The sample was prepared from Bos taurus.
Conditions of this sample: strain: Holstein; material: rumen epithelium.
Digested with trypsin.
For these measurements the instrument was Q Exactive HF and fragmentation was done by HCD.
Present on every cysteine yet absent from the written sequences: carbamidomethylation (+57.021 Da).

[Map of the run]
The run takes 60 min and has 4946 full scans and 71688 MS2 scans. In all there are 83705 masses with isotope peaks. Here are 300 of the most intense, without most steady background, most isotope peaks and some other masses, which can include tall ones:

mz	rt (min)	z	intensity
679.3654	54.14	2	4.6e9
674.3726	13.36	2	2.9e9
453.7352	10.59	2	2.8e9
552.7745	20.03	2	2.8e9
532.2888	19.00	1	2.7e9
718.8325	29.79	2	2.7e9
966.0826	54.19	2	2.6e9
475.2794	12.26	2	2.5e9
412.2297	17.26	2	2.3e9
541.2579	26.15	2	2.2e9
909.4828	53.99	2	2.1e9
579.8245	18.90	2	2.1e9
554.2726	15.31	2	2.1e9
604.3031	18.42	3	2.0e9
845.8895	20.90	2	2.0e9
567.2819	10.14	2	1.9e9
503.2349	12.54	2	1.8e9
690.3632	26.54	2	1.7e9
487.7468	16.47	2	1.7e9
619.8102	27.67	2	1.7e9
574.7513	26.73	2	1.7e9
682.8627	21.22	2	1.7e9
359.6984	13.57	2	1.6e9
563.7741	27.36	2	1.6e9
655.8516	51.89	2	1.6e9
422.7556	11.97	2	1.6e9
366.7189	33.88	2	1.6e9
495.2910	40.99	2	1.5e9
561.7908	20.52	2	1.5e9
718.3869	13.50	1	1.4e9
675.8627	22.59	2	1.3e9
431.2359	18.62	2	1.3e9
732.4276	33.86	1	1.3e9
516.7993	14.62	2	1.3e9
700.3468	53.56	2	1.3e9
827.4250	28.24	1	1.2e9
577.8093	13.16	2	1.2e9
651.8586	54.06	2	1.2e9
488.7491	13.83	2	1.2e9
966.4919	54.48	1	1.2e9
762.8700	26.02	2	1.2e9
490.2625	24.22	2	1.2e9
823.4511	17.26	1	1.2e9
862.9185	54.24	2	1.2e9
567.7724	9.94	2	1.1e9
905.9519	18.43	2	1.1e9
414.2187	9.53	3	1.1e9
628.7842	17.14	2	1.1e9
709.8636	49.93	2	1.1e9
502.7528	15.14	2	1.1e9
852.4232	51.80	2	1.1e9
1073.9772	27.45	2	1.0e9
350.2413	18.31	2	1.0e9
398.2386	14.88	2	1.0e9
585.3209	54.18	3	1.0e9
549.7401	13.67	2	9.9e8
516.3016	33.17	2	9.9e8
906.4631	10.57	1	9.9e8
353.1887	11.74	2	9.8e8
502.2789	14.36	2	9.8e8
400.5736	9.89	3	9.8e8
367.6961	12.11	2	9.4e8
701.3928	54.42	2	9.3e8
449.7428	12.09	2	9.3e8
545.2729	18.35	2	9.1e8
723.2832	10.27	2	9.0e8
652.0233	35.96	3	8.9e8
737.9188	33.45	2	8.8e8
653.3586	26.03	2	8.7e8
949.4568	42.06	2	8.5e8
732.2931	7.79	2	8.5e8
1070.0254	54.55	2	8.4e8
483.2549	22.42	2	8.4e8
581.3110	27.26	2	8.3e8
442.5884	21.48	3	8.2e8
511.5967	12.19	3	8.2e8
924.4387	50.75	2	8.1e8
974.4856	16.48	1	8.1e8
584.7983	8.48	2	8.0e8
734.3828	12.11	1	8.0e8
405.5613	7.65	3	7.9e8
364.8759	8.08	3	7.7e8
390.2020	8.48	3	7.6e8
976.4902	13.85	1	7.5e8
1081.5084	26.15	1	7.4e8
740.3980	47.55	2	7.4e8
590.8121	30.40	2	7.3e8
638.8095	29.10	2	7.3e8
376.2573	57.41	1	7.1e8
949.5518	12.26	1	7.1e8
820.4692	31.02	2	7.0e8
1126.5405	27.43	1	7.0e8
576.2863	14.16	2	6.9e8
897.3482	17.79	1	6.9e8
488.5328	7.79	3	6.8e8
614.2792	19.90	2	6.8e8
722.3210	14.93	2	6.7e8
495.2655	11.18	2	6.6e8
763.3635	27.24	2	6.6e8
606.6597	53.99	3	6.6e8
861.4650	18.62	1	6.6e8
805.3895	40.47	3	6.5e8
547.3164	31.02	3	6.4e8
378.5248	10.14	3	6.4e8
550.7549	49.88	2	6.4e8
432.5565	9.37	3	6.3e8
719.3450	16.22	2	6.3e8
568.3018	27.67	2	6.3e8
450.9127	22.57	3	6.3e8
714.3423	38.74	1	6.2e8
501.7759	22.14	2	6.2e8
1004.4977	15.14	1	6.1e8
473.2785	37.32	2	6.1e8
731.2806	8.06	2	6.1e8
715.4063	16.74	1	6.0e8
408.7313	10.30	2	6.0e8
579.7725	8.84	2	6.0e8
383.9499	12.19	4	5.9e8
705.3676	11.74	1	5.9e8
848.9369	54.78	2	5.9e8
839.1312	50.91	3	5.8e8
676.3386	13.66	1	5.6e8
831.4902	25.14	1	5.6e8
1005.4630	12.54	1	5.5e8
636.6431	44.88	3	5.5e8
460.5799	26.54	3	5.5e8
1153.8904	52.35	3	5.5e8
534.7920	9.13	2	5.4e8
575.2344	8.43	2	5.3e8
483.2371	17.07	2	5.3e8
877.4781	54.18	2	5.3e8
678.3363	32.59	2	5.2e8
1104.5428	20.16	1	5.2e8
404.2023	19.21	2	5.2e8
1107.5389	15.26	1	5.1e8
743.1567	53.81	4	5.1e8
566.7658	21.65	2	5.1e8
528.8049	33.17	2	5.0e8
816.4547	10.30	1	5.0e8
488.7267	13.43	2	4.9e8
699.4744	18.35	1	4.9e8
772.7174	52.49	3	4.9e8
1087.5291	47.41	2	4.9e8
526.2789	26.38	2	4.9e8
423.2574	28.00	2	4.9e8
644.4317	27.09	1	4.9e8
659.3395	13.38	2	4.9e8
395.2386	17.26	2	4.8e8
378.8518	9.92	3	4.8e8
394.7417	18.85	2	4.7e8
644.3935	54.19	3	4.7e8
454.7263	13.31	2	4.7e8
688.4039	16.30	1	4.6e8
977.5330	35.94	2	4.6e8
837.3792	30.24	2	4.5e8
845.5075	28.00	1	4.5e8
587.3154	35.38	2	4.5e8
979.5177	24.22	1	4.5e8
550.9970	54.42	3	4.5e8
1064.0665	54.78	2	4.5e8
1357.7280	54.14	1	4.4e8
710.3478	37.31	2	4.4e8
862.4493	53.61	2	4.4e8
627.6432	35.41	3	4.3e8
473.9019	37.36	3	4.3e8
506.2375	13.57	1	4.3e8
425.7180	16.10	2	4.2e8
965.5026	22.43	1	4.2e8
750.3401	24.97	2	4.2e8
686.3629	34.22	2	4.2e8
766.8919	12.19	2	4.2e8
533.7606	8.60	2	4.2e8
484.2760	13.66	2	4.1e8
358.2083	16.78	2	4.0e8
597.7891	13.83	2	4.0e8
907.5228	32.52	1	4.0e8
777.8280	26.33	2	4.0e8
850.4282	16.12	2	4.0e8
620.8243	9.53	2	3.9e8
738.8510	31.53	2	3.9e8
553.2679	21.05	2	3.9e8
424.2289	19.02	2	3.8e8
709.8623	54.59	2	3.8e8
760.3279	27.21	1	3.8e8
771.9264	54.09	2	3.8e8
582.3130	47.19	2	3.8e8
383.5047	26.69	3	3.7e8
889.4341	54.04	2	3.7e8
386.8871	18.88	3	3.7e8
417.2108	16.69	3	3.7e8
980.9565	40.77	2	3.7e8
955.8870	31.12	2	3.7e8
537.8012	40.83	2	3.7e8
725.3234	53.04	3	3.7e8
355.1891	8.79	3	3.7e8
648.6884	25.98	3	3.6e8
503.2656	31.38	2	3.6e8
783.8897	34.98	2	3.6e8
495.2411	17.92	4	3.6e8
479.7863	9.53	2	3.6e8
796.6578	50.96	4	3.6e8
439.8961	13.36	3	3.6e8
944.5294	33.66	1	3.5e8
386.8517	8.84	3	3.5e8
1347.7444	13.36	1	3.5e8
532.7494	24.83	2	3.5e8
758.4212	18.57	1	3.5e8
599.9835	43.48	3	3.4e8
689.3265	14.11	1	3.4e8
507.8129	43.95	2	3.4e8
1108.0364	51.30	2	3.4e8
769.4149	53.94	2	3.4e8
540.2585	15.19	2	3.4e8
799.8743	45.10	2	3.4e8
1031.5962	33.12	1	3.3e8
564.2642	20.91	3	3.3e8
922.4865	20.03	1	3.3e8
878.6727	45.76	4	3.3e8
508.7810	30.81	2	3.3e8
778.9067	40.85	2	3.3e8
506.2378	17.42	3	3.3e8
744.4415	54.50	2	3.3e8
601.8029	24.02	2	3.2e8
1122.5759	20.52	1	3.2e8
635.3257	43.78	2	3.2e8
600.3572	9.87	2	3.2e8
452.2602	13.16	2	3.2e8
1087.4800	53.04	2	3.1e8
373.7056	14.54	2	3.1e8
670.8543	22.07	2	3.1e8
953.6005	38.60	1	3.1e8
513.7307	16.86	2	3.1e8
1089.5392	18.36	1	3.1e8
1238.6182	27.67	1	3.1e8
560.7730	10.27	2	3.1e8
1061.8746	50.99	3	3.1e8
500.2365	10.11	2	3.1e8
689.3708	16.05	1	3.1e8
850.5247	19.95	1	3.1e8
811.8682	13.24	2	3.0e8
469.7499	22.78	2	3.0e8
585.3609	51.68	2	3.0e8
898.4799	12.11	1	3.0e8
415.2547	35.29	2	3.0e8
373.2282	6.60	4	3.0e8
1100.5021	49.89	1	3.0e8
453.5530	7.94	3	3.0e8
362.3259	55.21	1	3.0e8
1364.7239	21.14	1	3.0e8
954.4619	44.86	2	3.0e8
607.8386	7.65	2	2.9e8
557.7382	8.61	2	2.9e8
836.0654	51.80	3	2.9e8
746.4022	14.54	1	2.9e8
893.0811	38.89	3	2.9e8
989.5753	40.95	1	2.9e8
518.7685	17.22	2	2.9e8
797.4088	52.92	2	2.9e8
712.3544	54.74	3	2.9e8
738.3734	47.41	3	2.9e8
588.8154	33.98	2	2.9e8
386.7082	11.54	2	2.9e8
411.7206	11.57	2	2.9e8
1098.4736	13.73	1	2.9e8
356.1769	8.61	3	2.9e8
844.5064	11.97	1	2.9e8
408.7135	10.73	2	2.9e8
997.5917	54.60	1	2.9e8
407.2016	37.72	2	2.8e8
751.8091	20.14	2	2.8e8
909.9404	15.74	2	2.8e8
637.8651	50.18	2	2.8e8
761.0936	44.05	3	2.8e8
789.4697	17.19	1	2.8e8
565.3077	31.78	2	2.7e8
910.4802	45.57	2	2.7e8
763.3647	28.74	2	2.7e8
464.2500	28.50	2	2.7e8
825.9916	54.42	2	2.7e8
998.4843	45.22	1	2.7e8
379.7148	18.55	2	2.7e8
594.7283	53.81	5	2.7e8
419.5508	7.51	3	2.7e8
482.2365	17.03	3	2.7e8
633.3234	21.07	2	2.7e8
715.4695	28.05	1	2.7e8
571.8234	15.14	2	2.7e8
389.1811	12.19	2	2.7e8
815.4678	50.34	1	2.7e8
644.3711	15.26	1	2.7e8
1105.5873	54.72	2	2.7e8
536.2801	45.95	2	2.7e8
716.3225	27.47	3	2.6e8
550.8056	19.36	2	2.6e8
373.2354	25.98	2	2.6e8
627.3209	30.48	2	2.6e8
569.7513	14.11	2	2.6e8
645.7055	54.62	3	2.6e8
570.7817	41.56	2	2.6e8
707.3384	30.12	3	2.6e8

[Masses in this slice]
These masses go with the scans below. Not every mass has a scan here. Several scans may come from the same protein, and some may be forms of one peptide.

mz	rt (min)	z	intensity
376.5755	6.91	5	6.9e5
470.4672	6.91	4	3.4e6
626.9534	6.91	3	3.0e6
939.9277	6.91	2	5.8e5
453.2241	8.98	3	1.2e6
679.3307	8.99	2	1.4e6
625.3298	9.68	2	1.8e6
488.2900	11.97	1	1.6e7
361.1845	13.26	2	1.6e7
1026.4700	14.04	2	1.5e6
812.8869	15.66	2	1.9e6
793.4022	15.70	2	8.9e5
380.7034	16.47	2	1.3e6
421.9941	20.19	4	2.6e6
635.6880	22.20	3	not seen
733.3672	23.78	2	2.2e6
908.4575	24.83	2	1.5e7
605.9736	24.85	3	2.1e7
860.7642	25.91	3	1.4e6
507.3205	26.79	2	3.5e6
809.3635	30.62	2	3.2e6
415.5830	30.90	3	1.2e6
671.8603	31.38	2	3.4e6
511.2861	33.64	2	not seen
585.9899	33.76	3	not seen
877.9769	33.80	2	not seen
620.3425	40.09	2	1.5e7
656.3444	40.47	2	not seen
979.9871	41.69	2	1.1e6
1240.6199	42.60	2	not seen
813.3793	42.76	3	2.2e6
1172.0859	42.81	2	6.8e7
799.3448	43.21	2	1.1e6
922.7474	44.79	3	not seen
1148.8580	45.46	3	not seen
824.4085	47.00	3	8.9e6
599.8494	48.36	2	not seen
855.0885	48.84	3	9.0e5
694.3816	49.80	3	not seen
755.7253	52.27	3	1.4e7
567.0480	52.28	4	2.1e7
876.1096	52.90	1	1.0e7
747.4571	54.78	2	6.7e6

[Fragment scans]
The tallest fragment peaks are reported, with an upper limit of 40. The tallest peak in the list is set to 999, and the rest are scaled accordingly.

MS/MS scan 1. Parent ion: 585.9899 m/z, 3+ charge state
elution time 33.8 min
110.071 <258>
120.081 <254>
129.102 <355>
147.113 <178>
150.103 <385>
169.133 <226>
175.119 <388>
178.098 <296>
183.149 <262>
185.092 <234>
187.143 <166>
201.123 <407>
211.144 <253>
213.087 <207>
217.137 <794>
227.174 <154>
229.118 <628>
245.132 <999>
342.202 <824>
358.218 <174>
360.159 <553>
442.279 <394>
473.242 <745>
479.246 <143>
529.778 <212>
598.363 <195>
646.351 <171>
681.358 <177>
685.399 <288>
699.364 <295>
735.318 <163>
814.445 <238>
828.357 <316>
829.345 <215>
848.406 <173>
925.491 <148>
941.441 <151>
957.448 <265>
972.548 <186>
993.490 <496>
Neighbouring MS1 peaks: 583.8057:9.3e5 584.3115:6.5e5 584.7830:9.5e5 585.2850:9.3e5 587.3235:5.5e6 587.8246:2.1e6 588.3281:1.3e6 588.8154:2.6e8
What each peak is:
175.119  y1
442.279  y4
598.363  y6
681.358  b7-H2O
685.399  y7
699.364  b7
814.445  y8
925.491  y9-NH3
First choice: KPDSGLTLQESGVPGLR via the M+2 peak (prob. 0.90)
From: Specifically androgen-regulated gene protein (SARG, A5D7K1)

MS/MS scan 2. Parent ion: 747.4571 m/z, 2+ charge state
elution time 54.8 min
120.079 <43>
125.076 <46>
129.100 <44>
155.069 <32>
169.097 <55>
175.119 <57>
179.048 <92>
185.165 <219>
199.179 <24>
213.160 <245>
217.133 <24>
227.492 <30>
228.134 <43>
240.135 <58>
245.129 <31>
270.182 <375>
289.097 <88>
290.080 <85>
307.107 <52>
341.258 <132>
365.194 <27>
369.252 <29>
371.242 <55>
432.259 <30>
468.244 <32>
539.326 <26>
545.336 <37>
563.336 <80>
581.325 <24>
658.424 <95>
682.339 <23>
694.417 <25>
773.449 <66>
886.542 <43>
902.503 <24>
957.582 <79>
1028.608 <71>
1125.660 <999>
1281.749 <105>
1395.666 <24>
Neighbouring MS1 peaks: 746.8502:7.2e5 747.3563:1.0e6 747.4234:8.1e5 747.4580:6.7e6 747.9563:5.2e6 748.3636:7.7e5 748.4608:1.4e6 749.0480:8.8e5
What each peak is:
169.097  PA internal
175.119  y1
185.165  a2
213.160  b2
240.135  PAA internal
270.182  b3
369.252  b4
432.259  y4
468.244  PAALD internal
545.336  y5
563.336  y11++
581.325  PAALDL internal
658.424  y6
773.449  y7
886.542  y8
957.582  y9
1028.608  y10
1125.660  y11
1281.749  y13
First choice: LVGVPAALDLIISGR (prob. 0.99)
From: Peroxisomal bifunctional enzyme (EHHADH, A0AAA9SND8)

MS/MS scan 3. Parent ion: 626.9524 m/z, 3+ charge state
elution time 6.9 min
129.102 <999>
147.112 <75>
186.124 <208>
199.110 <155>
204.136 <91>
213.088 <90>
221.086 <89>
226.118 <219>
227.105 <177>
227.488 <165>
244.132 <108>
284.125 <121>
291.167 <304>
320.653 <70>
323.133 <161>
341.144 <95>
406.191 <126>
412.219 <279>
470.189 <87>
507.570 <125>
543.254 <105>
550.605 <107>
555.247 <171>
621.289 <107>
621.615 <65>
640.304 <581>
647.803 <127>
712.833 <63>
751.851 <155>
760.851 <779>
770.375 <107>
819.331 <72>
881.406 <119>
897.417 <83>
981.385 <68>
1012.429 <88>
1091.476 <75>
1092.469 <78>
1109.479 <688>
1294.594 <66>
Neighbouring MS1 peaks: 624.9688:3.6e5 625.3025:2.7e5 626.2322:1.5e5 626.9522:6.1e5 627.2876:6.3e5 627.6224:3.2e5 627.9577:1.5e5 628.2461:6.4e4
What each peak is:
129.102  y1-H2O
147.112  y1
186.124  y2-H2O
204.136  y2
213.088  PD internal
226.118  QP internal
284.125  b5-H2O++
291.167  y3
320.653  y6++
341.144  b3-H2O
406.191  y4
412.219  KPEG internal
470.189  PDEQ internal
507.570  y14+++
543.254  y5
555.247  y10++
621.289  parent-NH3+++
640.304  y6
647.803  y12++
751.851  y14-H2O++
760.851  y14++
770.375  b7
897.417  y8
1012.429  y9
1091.476  y10-H2O
1092.469  y10-NH3
1109.479  y10
1294.594  y12
First choice: DDKPEGKPDEQPHDSGK (prob. 0.99)
From: Uncharacterized protein C5orf46 homolog (Q3T146)

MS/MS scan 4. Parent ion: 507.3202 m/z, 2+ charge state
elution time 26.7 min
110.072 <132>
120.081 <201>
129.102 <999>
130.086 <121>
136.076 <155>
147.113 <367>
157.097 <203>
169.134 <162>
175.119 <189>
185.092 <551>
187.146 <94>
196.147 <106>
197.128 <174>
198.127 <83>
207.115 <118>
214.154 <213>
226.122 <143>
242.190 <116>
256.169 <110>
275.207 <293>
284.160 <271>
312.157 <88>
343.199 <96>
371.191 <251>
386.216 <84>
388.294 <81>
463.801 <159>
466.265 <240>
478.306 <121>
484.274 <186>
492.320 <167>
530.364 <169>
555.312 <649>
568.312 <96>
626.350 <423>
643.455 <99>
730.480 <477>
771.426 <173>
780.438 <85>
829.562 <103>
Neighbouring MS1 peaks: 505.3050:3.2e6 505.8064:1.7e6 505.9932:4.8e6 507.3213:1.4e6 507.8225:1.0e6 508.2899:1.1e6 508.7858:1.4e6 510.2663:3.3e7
What each peak is:
129.102  y1-H2O
130.086  y1-NH3
147.113  y1
275.207  y2
343.199  a3
371.191  b3
388.294  y3
466.265  b4-H2O
484.274  b4
530.364  y5
555.312  b5
626.350  b6
643.455  y6
First choice: ELQLAALKK (prob. 0.99)
From: ATPase inhibitor, mitochondrial (G3MXH9)

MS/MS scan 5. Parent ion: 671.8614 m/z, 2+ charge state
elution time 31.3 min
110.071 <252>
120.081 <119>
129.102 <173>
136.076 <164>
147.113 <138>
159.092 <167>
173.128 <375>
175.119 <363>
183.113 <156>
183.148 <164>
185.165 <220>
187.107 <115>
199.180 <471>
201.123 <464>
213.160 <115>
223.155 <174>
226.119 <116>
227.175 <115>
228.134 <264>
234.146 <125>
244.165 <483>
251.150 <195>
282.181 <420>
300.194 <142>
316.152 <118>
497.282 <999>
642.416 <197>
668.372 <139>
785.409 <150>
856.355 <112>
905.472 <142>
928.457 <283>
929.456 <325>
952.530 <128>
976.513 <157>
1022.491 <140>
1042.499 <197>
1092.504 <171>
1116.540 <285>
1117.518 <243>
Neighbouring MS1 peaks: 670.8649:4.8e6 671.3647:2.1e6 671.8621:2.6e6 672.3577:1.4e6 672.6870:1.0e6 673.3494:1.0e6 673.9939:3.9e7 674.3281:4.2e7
What each peak is:
110.071  Imm-H
129.102  y1-H2O
136.076  Imm-Y
147.113  y1
228.134  b2
952.530  y8
First choice: LNYAENLLQHK (prob. 0.70)
From: Acetoacetyl-CoA synthetase (AACS, A0A3Q1MCE5), if the peptide is right

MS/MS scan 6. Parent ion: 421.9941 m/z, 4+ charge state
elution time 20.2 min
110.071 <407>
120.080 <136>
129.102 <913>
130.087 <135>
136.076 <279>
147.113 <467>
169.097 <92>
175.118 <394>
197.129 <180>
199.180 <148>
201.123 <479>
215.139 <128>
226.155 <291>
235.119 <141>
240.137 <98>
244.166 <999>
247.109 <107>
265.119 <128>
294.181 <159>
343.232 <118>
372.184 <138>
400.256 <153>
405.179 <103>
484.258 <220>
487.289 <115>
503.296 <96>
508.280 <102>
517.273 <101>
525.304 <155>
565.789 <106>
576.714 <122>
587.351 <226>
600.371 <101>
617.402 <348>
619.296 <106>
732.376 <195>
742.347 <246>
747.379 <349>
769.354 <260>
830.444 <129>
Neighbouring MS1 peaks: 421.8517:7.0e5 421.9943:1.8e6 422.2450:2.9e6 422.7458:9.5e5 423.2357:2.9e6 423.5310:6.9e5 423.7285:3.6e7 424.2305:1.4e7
What each peak is:
110.071  Imm-H
129.102  y1-H2O
130.087  y1-NH3
136.076  Imm-Y
147.113  y1
201.123  a2
226.155  y2-H2O
244.166  y2
343.232  y3
484.258  b9++
508.280  b5-NH3
525.304  b5
565.789  b10++
830.444  b8
First choice: DIKPAAPHHYLVVPK (prob. 0.99)
From: Adenosine 5'-monophosphoramidase HINT3 (HINT3, Q2YDJ4)

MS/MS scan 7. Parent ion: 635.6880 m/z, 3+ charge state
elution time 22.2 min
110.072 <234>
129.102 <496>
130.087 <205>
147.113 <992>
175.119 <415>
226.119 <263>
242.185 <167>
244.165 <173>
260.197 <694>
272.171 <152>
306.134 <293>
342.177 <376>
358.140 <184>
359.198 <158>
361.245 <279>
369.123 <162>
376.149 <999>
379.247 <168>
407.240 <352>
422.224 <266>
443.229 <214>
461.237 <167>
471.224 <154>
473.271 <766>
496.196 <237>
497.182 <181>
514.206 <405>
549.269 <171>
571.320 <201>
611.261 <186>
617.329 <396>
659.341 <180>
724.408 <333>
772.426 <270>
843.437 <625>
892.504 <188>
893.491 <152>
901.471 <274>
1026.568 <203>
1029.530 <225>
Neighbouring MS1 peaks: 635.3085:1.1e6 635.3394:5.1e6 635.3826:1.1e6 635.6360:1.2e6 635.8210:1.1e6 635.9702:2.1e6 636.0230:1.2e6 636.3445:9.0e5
What each peak is:
175.119  y1
242.185  b2
724.408  y7
892.504  y9
First choice: LKETGVQAVSPAPAQVPGR (prob. 0.60)
From: Specifically androgen-regulated gene protein (SARG, A5D7K1), if the peptide is right

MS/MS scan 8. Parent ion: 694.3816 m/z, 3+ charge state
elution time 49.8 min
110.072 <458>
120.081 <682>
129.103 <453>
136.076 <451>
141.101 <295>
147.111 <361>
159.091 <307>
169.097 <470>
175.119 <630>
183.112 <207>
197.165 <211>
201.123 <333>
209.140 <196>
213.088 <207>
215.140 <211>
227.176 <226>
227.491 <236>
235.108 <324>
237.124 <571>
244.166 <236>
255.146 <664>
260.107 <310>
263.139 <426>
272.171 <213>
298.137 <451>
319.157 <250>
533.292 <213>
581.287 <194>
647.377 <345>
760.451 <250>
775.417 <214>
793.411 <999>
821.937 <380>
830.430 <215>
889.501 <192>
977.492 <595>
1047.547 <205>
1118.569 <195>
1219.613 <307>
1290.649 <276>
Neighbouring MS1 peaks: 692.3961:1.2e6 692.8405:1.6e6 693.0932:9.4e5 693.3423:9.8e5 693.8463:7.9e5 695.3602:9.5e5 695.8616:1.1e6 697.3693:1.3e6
What each peak is:
110.072  Imm-H
136.076  Imm-Y
147.111  y1
209.140  a2
319.157  y3
533.292  y5
647.377  b6
760.451  b7
793.411  y7
821.937  y15-H2O++
889.501  b8
First choice: HVPSLILETQGIPYTLN(deam)GK (prob. 0.45)
From: Acetoacetyl-CoA synthetase (AACS, A0A3Q1MCE5), if the peptide is right

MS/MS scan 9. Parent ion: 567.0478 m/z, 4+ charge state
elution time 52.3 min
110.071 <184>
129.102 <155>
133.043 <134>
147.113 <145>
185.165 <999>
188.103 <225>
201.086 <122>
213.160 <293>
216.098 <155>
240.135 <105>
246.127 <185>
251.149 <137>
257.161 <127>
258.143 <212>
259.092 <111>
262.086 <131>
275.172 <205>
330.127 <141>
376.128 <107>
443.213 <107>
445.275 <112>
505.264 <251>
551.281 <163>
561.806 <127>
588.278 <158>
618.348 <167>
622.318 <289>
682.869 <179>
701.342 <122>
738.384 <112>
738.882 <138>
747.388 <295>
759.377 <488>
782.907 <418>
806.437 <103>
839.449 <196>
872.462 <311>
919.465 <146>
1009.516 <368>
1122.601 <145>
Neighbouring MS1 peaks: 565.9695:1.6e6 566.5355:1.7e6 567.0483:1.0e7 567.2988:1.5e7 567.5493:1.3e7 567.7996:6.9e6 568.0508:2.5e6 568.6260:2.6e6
What each peak is:
110.071  Imm-H
129.102  y1-H2O
133.043  Imm-C(cam)
147.113  y1
185.165  a2
188.103  NT-CO internal
201.086  AE internal
213.160  b2
216.098  NT internal
251.149  LH internal
257.161  y2-H2O
258.143  y2-NH3
259.092  EE internal
262.086  TC internal
275.172  y2
330.127  AEE internal
376.128  NTC internal
443.213  LAEE internal
505.264  y8++
551.281  y4
561.806  y9++
588.278  b5
618.348  y10++
622.318  y5
682.869  y11++
738.384  y12-H2O++
738.882  y12-NH3++
747.388  y12++
759.377  y6
782.907  y13++
839.449  y14++
872.462  y7
919.465  y15++
1009.516  y8
1122.601  y9
First choice: LVNTCLAEELLHIHAFEQK (prob. 0.99)
From: BolA-like protein 2 (BOLA2B, A0ABI0NYX0)

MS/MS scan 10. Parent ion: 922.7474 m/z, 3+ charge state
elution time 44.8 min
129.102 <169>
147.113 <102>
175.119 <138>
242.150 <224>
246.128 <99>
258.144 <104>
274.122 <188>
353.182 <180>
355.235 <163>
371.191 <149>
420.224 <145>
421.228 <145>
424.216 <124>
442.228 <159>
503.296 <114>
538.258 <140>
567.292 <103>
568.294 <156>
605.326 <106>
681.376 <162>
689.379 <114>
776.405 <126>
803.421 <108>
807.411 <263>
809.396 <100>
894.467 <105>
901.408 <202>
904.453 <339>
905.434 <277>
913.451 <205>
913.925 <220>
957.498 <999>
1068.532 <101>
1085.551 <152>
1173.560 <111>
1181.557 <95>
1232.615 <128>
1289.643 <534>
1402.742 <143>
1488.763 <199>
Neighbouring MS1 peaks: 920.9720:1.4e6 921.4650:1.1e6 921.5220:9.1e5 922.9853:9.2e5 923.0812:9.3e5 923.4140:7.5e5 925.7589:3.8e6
What each peak is:
129.102  y1-H2O
147.113  y1
246.128  a2
258.144  y2-NH3
274.122  b2
776.405  y6
913.451  y7
1173.560  y9
First choice: ICSCGQSGLLENCIEMHCIDLQK via the M+1 peak (prob. 0.55)
From: Reversion-inducing cysteine-rich protein with Kazal motifs (RECK, E1BCI6), if the peptide is right

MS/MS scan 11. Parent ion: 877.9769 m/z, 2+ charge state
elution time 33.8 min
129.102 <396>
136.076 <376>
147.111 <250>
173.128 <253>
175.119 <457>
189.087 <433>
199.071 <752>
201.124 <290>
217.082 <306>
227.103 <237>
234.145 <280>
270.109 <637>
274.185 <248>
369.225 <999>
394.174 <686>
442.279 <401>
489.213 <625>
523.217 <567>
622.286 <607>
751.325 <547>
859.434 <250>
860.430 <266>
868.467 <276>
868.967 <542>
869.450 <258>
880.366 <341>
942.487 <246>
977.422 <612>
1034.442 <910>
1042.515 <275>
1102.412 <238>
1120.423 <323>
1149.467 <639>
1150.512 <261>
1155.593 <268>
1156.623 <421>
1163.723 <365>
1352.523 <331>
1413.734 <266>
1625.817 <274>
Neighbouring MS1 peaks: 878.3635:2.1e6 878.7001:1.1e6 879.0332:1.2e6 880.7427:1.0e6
What each peak is:
175.119  y1
442.279  y4
868.467  parent-H2O++
868.967  parent-NH3++
942.487  y9
1156.623  y11
First choice: KPDSGLTLQESGVPGLR via the M+1 peak (prob. 0.85)
From: Specifically androgen-regulated gene protein (SARG, A5D7K1)

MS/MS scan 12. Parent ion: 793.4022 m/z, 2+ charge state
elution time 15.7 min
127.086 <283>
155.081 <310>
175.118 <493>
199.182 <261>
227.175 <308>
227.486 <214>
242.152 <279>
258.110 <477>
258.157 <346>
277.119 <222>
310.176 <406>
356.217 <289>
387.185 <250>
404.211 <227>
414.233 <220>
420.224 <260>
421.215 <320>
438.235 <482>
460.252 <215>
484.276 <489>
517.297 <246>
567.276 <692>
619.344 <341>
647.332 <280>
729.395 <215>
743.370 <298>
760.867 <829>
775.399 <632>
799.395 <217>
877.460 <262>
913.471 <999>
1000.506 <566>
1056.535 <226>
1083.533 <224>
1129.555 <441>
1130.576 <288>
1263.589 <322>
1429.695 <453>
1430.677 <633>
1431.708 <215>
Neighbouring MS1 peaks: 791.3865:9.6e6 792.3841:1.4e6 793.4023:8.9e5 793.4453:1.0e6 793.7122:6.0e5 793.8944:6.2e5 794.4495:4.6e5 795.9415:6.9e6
What each peak is:
242.152  b3
460.252  y5
799.395  y9-NH3
913.471  y10
1000.506  y11
1129.555  y12
First choice: AAVSQESPGGLEAGNAK (prob. 0.90)
From: PDS5 cohesin associated factor A (PDS5A, A0AAA9T8D8)

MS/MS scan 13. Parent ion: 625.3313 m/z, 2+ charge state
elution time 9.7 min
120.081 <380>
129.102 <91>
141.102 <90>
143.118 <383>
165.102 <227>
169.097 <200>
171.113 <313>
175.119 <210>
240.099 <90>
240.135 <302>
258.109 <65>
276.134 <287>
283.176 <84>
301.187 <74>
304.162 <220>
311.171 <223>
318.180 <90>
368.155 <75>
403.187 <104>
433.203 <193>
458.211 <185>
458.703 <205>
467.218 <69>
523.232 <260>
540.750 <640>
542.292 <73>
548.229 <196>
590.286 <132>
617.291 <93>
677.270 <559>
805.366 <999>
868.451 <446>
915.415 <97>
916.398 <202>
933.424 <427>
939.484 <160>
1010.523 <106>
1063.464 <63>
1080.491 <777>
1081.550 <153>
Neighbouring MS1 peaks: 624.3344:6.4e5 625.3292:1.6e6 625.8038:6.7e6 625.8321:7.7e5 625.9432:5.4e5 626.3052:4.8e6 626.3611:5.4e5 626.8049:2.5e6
What each peak is:
129.102  y1-H2O
141.102  a2
169.097  b2
240.135  b3
283.176  y3-H2O
301.187  y3
311.171  b4
542.292  y6
868.451  y9
939.484  y10
1010.523  y11
1081.550  y12
First choice: APAAAPTQGPSPGK (prob. 0.90)
From: Specifically androgen-regulated gene protein (SARG, A5D7K1)
Another precursor seems to contribute: AVFQKEDEER (2+), giving b2 171.113, y1 175.119, y2 304.162, b3 318.180, y3 433.203, y4 548.229, y5 677.270, y6 805.366, y7 933.424, y8 1080.491

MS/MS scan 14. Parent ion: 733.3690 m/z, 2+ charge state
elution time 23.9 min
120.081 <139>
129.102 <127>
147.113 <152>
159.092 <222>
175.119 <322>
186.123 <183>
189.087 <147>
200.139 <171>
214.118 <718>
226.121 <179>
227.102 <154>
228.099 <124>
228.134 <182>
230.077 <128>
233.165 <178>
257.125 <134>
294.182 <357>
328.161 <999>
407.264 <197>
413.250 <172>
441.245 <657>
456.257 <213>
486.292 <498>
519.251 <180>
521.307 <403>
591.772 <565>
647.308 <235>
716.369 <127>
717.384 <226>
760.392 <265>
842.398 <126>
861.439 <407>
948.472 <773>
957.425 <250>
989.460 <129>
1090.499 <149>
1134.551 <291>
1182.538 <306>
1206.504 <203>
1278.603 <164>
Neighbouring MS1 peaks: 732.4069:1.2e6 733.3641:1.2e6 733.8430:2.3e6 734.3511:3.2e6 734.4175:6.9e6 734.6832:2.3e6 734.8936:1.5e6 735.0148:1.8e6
What each peak is:
175.119  y1
456.257  y4
591.772  y10++
842.398  y7
957.425  y8
1090.499  b10-NH3
1182.538  y10
1278.603  y11-NH3
First choice: LGLPQDQEEPSPR (prob. 0.90)
From: Specifically androgen-regulated gene protein (SARG, A5D7K1)

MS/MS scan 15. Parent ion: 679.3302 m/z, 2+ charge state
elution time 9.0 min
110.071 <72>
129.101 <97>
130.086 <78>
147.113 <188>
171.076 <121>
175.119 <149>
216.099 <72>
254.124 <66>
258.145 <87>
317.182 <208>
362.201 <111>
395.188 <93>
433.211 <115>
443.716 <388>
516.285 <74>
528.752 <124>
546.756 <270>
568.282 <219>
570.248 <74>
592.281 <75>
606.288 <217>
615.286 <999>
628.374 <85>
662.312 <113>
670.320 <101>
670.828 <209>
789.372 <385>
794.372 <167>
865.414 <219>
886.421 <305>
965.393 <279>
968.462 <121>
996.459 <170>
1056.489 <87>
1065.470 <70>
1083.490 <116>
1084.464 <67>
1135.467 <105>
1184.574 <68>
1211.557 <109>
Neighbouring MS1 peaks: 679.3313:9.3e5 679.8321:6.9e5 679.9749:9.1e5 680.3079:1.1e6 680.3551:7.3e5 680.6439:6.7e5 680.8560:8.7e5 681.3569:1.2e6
What each peak is:
129.101  y1-H2O
130.086  y1-NH3
147.113  y1
254.124  b2-NH3
258.145  y2-NH3
362.201  y3
433.211  b8++
568.282  b5
606.288  b11++
670.320  parent-H2O++
670.828  parent-NH3++
794.372  b7
865.414  b8
968.462  a9
996.459  b9
1065.470  b10-H2O
1083.490  b10
1211.557  b11
First choice: NREPAPEAMSQK (prob. 0.99)
From: Specifically androgen-regulated gene protein (SARG, A5D7K1)

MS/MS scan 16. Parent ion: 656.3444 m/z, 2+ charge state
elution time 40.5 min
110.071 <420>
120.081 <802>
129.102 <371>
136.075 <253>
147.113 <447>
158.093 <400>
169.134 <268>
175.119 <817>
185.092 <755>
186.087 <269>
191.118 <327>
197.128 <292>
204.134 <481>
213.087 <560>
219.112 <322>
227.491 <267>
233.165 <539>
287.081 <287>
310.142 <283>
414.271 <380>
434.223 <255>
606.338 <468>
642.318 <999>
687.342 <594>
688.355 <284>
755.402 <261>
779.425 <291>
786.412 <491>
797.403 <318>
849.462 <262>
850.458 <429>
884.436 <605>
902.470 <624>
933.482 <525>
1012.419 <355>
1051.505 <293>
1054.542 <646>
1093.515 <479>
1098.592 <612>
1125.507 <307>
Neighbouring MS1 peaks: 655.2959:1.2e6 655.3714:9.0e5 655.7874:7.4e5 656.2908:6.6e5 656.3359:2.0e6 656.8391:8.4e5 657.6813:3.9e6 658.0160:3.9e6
What each peak is:
129.102  y1-H2O
136.075  Imm-Y
147.113  y1
434.223  y4
797.403  y7
884.436  y8
1054.542  y10
First choice: SGIGLSSYLSAEK (prob. 0.90)
From: Specifically androgen-regulated gene protein (SARG, A5D7K1)

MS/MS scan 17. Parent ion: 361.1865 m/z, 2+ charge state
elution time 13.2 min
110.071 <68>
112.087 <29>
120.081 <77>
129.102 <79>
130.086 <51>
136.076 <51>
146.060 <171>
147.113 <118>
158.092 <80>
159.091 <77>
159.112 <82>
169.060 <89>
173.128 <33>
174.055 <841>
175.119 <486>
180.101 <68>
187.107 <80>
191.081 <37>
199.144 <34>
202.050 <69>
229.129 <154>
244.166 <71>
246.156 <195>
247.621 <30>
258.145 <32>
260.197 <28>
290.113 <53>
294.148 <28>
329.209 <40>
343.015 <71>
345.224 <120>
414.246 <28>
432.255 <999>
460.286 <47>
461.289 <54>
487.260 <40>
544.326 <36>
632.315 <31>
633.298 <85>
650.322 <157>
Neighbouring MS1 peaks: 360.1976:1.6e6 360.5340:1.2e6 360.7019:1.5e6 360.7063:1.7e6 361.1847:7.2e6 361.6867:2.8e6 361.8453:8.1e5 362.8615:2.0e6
What each peak is:
112.087  Imm-R-NH3
158.092  y1-NH3
175.119  y1
191.081  a2
258.145  SGL internal
290.113  b3
345.224  y3
414.246  y4-H2O
432.255  y4
First choice: M(ox)AASGLR (prob. 0.75)
From: NADH dehydrogenase [ubiquinone] 1 alpha subcomplex subunit 6 (NDUFA6, Q02366), if the peptide is right

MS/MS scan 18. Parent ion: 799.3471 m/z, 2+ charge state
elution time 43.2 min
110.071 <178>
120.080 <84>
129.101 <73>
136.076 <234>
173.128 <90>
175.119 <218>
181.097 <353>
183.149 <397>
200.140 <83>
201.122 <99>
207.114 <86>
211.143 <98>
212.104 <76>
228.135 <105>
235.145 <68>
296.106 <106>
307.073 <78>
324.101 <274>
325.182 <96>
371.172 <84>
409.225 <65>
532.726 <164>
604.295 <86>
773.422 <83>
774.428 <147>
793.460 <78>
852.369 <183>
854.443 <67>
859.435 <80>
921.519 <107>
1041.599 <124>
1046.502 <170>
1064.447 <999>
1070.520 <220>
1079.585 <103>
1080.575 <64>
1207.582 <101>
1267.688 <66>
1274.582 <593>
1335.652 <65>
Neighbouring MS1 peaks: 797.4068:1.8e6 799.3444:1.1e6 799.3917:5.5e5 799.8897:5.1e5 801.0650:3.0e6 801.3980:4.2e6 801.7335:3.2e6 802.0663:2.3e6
What each peak is:
136.076  Imm-Y
175.119  y1
183.149  PI-CO internal
211.143  PI internal
296.106  a2
324.101  b2
371.172  CPI internal
532.726  y9++
852.369  y7
1064.447  y9
1274.582  y11
First choice: YCPIPDMLCESGR (prob. 0.90)
From: Peroxisomal bifunctional enzyme (EHHADH, A0AAA9SND8)

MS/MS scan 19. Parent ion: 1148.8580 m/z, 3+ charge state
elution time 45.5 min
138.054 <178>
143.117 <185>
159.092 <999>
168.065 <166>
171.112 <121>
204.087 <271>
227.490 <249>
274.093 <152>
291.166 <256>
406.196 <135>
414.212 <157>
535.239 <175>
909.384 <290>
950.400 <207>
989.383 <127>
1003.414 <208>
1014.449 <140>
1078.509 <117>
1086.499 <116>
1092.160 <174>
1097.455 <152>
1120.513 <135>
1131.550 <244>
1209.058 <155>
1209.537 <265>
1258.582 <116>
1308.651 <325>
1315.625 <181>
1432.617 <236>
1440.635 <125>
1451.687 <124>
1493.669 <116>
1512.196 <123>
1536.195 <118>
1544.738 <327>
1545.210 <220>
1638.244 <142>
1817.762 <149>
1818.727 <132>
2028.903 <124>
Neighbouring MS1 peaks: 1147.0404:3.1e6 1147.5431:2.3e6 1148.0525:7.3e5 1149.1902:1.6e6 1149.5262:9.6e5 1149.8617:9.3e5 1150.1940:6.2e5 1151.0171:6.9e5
What each peak is:
143.117  a2
159.092  Imm-W
171.112  b2
291.166  y3
406.196  y4
414.212  b4
535.239  y5
909.384  y15++
950.400  y8
1014.449  y17++
1078.509  y18++
1092.160  y28+++
1097.455  y9
1120.513  y19-NH3++
1209.058  y20++
1258.582  y21++
1432.617  y12
1451.687  y25++
1536.195  y27-NH3++
1817.762  y15
First choice: AVWGESGELVCTKPLPCQPTHFWNDEN(deam)GSK (prob. 0.90)
From: Acetoacetyl-CoA synthetase (AACS, A0A3Q1MCE5)

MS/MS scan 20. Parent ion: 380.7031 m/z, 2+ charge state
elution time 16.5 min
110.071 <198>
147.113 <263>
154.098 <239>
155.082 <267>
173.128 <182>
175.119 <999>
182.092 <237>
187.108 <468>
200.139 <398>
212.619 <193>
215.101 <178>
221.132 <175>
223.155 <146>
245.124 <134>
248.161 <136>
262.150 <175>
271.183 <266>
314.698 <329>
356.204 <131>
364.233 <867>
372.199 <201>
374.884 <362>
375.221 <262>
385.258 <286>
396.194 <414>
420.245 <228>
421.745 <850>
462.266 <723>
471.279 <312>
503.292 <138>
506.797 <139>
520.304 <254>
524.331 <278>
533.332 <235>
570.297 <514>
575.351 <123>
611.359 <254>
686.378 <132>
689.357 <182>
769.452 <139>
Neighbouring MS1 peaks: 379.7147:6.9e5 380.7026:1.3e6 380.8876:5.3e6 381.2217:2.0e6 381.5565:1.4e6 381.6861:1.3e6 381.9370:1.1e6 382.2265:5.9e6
What each peak is:
147.113  y1
503.292  y4
689.357  y6
First choice: AGEWAVK (prob. 0.75) or AWGPTTK (prob. 0.15)
From: Isoaspartyl peptidase/L-asparaginase (ASRGL1, Q32LE5), if the peptide is right

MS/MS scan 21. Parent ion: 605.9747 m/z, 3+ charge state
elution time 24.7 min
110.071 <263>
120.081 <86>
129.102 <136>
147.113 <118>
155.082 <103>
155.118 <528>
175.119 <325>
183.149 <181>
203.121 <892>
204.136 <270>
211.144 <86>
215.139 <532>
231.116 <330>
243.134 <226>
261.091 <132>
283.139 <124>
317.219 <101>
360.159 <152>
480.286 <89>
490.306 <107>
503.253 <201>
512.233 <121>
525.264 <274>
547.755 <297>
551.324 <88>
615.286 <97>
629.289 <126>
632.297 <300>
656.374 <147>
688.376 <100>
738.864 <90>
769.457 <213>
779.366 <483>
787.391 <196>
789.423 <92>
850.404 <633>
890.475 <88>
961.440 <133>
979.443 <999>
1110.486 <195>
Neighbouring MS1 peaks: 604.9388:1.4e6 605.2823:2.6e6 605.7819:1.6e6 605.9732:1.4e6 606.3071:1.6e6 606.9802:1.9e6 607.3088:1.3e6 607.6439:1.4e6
What each peak is:
110.071  Imm-H
129.102  y1-H2O
147.113  y1
204.136  y2
215.139  a2
243.134  b2
283.139  PGQ internal
317.219  y3
480.286  y4
525.264  b5
551.324  y5
688.376  y6
738.864  y13++
787.391  y14++
789.423  y7
890.475  y8
First choice: LEPGQQCLTTHAYIGK (prob. 0.99)
From: Lymphocyte antigen 6 complex locus protein G6c (LY6G6C, A0JNL5)
Another precursor seems to contribute: VMEAFEQAER (2+), giving y1 175.119, b2 231.116, b3 360.159, y4 503.253, y5 632.297, y6 779.366, y7 850.404, y8 979.443, y9 1110.486

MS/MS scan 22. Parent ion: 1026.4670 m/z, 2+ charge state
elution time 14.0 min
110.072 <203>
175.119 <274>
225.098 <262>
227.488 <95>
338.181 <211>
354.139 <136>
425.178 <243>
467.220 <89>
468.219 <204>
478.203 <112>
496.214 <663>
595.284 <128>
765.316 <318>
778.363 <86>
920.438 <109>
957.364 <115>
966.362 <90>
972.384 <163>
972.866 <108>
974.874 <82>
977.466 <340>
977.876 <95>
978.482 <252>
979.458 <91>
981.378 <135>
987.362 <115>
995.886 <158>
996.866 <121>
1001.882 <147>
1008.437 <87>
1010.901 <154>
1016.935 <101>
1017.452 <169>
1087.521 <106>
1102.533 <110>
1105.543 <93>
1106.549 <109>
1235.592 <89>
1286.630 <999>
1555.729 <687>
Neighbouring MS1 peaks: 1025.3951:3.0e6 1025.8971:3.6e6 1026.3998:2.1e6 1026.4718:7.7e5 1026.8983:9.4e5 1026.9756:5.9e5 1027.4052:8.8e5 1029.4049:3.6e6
What each peak is:
110.072  Imm-H
175.119  y1
225.098  b2
354.139  b3
425.178  b4
468.219  a5
478.203  b5-H2O
496.214  b5
595.284  y11++
765.316  b8
778.363  y15++
1017.452  parent-NH3++
1102.533  y10
1286.630  y12
1555.729  y15
First choice: HSEAAPGDPSPASSSLQEQR via the M+1 peak (prob. 0.90)
From: Specifically androgen-regulated gene protein (SARG, A5D7K1)

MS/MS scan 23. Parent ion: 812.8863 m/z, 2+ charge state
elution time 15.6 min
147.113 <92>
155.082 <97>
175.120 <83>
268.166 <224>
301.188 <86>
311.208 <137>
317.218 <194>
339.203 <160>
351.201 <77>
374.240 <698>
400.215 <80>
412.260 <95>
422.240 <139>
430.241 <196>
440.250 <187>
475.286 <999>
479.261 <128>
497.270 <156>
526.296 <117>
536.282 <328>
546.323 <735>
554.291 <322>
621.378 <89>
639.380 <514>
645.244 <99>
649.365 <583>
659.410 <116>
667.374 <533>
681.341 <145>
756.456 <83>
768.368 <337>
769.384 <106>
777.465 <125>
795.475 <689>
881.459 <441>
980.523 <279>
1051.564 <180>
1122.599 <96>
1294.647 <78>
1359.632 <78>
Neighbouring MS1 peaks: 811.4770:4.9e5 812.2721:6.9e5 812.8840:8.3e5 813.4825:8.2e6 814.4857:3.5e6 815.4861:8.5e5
What each peak is:
175.120  y1
430.241  y4
645.244  b8
681.341  y7
768.368  y8
881.459  y9
980.523  y10
1051.564  y11
1122.599  y12
1294.647  y14
First choice: DAGSGDAAVLSGGHPSAR (prob. 0.99)
From: Specifically androgen-regulated gene protein (SARG, A5D7K1)

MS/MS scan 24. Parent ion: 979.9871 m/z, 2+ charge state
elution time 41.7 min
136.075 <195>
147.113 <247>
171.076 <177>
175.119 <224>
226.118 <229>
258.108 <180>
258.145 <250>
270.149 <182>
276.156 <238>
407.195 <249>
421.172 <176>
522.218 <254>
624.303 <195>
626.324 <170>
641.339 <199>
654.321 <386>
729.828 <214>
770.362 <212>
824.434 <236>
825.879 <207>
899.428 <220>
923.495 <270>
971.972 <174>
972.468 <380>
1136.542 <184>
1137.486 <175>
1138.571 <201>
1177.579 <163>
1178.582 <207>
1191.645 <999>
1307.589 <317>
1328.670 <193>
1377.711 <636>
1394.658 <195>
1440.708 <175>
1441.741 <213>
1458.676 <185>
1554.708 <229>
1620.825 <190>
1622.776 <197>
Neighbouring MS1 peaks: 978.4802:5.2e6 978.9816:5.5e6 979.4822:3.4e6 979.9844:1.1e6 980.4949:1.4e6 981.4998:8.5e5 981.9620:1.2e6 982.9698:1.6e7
What each peak is: nothing assigned
First choice: none found

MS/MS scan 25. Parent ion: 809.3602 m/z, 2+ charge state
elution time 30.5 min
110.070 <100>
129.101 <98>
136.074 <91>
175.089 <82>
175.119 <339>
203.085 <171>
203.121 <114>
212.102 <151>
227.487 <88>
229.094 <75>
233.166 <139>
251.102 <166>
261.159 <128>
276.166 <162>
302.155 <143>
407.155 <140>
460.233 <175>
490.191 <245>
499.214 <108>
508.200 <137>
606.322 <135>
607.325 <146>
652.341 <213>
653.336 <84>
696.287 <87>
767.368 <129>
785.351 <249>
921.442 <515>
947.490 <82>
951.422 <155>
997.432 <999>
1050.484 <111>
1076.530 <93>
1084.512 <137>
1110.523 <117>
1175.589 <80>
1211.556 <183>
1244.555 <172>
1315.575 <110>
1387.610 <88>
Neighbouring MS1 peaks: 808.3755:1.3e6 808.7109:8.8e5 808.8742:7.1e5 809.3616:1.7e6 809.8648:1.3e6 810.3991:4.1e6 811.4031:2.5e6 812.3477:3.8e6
What each peak is:
110.070  Imm-H
136.074  Imm-Y
175.119  y1
251.102  a2
407.155  b3
460.233  y4
490.191  b4-H2O
499.214  y9++
508.200  b4
785.351  y7
997.432  y9
1110.523  y10
1211.556  y11
First choice: DYQTLPDGHMPGMR (prob. 0.90)
From: Actin binding LIM protein 1 (ABLIM1, A0A3Q1MQ81)

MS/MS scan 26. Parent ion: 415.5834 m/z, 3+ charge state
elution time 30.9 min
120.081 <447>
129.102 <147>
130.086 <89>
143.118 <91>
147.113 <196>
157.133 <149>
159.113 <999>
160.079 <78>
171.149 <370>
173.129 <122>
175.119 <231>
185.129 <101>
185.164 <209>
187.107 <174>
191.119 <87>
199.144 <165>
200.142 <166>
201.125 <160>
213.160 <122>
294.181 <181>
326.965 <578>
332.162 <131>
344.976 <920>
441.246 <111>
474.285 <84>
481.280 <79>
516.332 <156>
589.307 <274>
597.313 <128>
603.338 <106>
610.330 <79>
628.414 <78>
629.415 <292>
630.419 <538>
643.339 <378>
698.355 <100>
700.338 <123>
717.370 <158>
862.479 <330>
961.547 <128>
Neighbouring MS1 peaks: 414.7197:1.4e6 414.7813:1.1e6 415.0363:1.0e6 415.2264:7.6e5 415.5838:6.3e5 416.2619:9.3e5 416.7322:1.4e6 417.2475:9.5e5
What each peak is:
129.102  y1-H2O
130.086  y1-NH3
143.118  a2
147.113  y1
187.107  y3++
481.280  y8++
603.338  b6
862.479  y7
961.547  y8
First choice: VAIVGYLRPEK (prob. 0.90)
From: Riboflavin kinase (RFK, F6R223)

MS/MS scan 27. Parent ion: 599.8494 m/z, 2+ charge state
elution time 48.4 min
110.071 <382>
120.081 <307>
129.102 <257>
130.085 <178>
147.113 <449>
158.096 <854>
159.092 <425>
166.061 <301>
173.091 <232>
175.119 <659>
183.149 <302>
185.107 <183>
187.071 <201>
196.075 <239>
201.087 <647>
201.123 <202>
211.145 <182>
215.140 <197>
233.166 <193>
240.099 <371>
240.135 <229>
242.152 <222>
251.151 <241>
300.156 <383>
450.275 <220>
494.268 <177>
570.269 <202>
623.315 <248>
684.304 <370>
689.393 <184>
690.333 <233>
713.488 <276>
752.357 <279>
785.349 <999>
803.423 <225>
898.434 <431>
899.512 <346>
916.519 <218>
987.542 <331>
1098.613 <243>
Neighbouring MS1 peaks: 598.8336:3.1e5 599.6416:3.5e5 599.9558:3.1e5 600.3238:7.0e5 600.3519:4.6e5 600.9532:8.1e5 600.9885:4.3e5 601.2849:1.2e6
What each peak is:
129.102  y1-H2O
130.085  y1-NH3
147.113  y1
173.091  a2
201.087  b2
300.156  b3
450.275  y8++
689.393  y6
First choice: AEVPLIMNAIK (prob. 0.90)
From: N-terminal asparagine amidase (NTAN1, A0A3Q1MLS7)

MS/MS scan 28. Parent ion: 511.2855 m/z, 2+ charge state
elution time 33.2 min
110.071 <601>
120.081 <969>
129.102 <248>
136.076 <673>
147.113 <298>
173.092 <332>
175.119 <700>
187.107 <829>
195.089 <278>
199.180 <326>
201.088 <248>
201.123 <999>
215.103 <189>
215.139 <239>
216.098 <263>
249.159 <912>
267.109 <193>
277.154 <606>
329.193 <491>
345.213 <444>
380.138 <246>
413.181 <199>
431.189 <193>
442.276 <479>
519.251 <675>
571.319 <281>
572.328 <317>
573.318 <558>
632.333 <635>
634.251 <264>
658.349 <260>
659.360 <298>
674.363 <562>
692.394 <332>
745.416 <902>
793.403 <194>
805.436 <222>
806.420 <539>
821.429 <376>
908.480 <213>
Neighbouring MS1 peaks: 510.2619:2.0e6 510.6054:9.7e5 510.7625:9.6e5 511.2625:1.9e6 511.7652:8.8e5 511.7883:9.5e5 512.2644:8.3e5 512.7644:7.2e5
What each peak is:
136.076  Imm-Y
175.119  y1
216.098  GTG internal
249.159  a2
277.154  b2
519.251  y5
632.333  y6
745.416  y7
908.480  y8
First choice: LYLIGTGER (prob. 0.99)
From: NudC domain-containing protein 1 (NUDCD1, A0A3Q1N2D0)

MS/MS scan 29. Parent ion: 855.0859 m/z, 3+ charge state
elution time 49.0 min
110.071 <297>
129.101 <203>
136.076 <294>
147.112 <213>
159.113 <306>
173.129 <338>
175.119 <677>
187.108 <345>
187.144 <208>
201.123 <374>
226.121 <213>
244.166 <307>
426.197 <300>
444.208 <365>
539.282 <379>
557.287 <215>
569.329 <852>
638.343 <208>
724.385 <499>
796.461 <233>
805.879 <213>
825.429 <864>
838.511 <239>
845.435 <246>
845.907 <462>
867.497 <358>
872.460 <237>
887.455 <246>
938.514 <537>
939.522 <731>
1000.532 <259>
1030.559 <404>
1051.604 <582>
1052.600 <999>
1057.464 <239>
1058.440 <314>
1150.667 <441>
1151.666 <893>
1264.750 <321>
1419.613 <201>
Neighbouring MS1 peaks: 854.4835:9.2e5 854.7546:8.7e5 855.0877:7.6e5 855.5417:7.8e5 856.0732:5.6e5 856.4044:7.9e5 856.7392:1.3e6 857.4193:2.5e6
What each peak is:
129.101  y1-H2O
136.076  Imm-Y
147.112  y1
201.123  a2
244.166  y2
569.329  y5
796.461  y7
867.497  y8
1030.559  y9
1419.613  b13
First choice: VEKEETSGESVEDIYANIPDLPK via the M+1 peak (prob. 0.90)
From: Palmdelphin (PALMD, Q3MHH7)

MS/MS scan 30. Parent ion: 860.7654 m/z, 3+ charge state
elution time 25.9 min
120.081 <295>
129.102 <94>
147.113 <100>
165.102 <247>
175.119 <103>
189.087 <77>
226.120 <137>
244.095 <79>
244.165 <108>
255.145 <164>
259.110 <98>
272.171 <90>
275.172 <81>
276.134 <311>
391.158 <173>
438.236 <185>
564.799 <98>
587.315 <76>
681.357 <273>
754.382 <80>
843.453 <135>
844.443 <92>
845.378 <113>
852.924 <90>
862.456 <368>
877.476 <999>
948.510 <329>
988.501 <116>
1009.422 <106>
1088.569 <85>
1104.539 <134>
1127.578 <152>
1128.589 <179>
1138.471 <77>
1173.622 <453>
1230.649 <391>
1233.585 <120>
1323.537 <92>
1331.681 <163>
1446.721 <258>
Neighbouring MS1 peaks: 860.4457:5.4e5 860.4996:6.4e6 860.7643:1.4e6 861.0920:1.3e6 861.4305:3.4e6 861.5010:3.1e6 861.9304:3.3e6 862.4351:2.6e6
What each peak is:
129.102  y1-H2O
147.113  y1
189.087  b2
1127.578  y11
1128.589  y11 13C
First choice: TSSESIYSRPGSSIPGSPGHTIYAK via the M+1 peak (prob. 0.35)
From: Actin binding LIM protein 1 (ABLIM1, A0A3Q1MQ81), if the peptide is right

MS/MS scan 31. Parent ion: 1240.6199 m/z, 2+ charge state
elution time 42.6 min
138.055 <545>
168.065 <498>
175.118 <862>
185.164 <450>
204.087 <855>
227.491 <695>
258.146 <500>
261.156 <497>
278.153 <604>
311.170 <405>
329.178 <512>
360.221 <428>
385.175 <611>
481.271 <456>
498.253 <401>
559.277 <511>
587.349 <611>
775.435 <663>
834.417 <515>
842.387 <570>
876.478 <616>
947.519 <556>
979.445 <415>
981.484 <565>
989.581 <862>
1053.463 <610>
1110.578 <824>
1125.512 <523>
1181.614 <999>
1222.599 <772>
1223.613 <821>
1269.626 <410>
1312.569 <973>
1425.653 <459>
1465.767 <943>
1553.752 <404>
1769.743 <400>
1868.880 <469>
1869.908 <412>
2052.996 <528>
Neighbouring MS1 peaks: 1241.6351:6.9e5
What each peak is:
258.146  b3
261.156  y2
311.170  b4-H2O
329.178  b4
360.221  y3
481.271  b6-H2O
587.349  y6
775.435  y8
876.478  y9
947.519  y10
1110.578  y11
1181.614  y12
1465.767  y15
1868.880  y18
2052.996  y20
First choice: TVGAVALDCQGNLAYATSTGGIVNK (prob. 0.99)
From: Isoaspartyl peptidase/L-asparaginase (ASRGL1, Q32LE5)

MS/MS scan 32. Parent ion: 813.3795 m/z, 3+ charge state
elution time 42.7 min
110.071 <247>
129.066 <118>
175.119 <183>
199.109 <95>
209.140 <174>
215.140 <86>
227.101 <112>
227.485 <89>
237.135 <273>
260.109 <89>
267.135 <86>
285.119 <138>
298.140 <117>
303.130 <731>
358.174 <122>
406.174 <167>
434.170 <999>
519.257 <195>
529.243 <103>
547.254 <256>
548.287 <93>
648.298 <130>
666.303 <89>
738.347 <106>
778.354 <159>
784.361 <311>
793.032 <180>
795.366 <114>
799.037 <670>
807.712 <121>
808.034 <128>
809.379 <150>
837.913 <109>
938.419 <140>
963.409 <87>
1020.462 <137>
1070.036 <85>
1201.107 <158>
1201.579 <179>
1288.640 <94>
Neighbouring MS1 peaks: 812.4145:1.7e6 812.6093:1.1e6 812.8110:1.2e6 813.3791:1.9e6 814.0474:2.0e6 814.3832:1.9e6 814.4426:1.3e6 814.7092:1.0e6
What each peak is: nothing assigned
First choice: unassigned

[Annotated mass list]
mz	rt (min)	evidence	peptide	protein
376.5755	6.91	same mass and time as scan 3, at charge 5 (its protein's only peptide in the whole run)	DDKPEGKPDEQPHDSGK	Uncharacterized protein C5orf46 homolog (Q3T146) (rests on one peptide)
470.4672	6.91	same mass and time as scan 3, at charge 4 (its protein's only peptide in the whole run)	DDKPEGKPDEQPHDSGK	Uncharacterized protein C5orf46 homolog (Q3T146) (rests on one peptide)
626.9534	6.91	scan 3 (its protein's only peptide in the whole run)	DDKPEGKPDEQPHDSGK	Uncharacterized protein C5orf46 homolog (Q3T146) (rests on one peptide)
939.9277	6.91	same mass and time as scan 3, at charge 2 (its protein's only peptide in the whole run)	DDKPEGKPDEQPHDSGK	Uncharacterized protein C5orf46 homolog (Q3T146) (rests on one peptide)
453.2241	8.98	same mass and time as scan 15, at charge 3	NREPAPEAMSQK	SARG
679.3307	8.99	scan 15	NREPAPEAMSQK	SARG
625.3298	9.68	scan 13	APAAAPTQGPSPGK	SARG
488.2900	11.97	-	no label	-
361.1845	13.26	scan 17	M(ox)AASGLR (uncertain)	NDUFA6, if the peptide is right
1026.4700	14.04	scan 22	HSEAAPGDPSPASSSLQEQR via the M+1 peak	SARG
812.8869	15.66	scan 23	DAGSGDAAVLSGGHPSAR	SARG
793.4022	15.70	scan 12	AAVSQESPGGLEAGNAK	PDS5A
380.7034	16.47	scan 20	AGEWAVK (uncertain)	ASRGL1, if the peptide is right
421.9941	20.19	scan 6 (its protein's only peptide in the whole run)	DIKPAAPHHYLVVPK	HINT3 (rests on one peptide)
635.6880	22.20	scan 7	LKETGVQAVSPAPAQVPGR (uncertain)	SARG, if the peptide is right
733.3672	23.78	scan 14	LGLPQDQEEPSPR	SARG
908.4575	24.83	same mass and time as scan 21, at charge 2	LEPGQQCLTTHAYIGK	LY6G6C
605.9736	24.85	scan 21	LEPGQQCLTTHAYIGK	LY6G6C
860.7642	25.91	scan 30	TSSESIYSRPGSSIPGSPGHTIYAK via the M+1 peak (only a guess)	ABLIM1, if the peptide is right
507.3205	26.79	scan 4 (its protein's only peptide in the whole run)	ELQLAALKK	ATPase inhibitor, mitochondrial (G3MXH9) (rests on one peptide)
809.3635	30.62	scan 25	DYQTLPDGHMPGMR	ABLIM1
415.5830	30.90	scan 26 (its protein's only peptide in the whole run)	VAIVGYLRPEK	RFK (rests on one peptide)
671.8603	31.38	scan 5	LNYAENLLQHK (uncertain)	AACS, if the peptide is right
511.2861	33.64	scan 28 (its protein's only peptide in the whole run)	LYLIGTGER	NUDCD1 (rests on one peptide)
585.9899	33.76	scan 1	KPDSGLTLQESGVPGLR via the M+2 peak	SARG
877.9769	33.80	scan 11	KPDSGLTLQESGVPGLR via the M+1 peak	SARG
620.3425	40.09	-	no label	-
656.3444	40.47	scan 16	SGIGLSSYLSAEK	SARG
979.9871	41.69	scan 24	no label	-
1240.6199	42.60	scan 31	TVGAVALDCQGNLAYATSTGGIVNK	ASRGL1
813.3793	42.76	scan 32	no label	-
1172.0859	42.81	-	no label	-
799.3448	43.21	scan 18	YCPIPDMLCESGR	EHHADH
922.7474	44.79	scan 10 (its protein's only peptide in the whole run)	ICSCGQSGLLENCIEMHCIDLQK via the M+1 peak (uncertain)	RECK, if the peptide is right (rests on one peptide)
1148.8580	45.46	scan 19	AVWGESGELVCTKPLPCQPTHFWNDEN(deam)GSK	AACS
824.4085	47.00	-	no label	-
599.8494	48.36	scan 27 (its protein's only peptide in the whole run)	AEVPLIMNAIK	NTAN1 (rests on one peptide)
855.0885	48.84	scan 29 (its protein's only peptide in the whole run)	VEKEETSGESVEDIYANIPDLPK via the M+1 peak	PALMD (rests on one peptide)
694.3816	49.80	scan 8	HVPSLILETQGIPYTLN(deam)GK (only a guess)	AACS, if the peptide is right
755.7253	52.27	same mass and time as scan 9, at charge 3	LVNTCLAEELLHIHAFEQK	BOLA2B
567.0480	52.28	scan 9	LVNTCLAEELLHIHAFEQK	BOLA2B
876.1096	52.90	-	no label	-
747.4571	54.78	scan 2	LVGVPAALDLIISGR	EHHADH

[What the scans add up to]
- Scans 1, 11, 13, 14, 15, 16, 22 and 23: 7 peptides of Specifically androgen-regulated gene protein (SARG, A5D7K1). These scans cover residues 238-249, 272-289, 325-344, 354-366, 393-406, 455-471 and 483-495 of its 597 residues. Scan 7 may belong here too.
- Scans 2 and 18: 2 peptides of Peroxisomal bifunctional enzyme (EHHADH, A0AAA9SND8). These scans cover residues 142-156 and 558-570 of its 723 residues.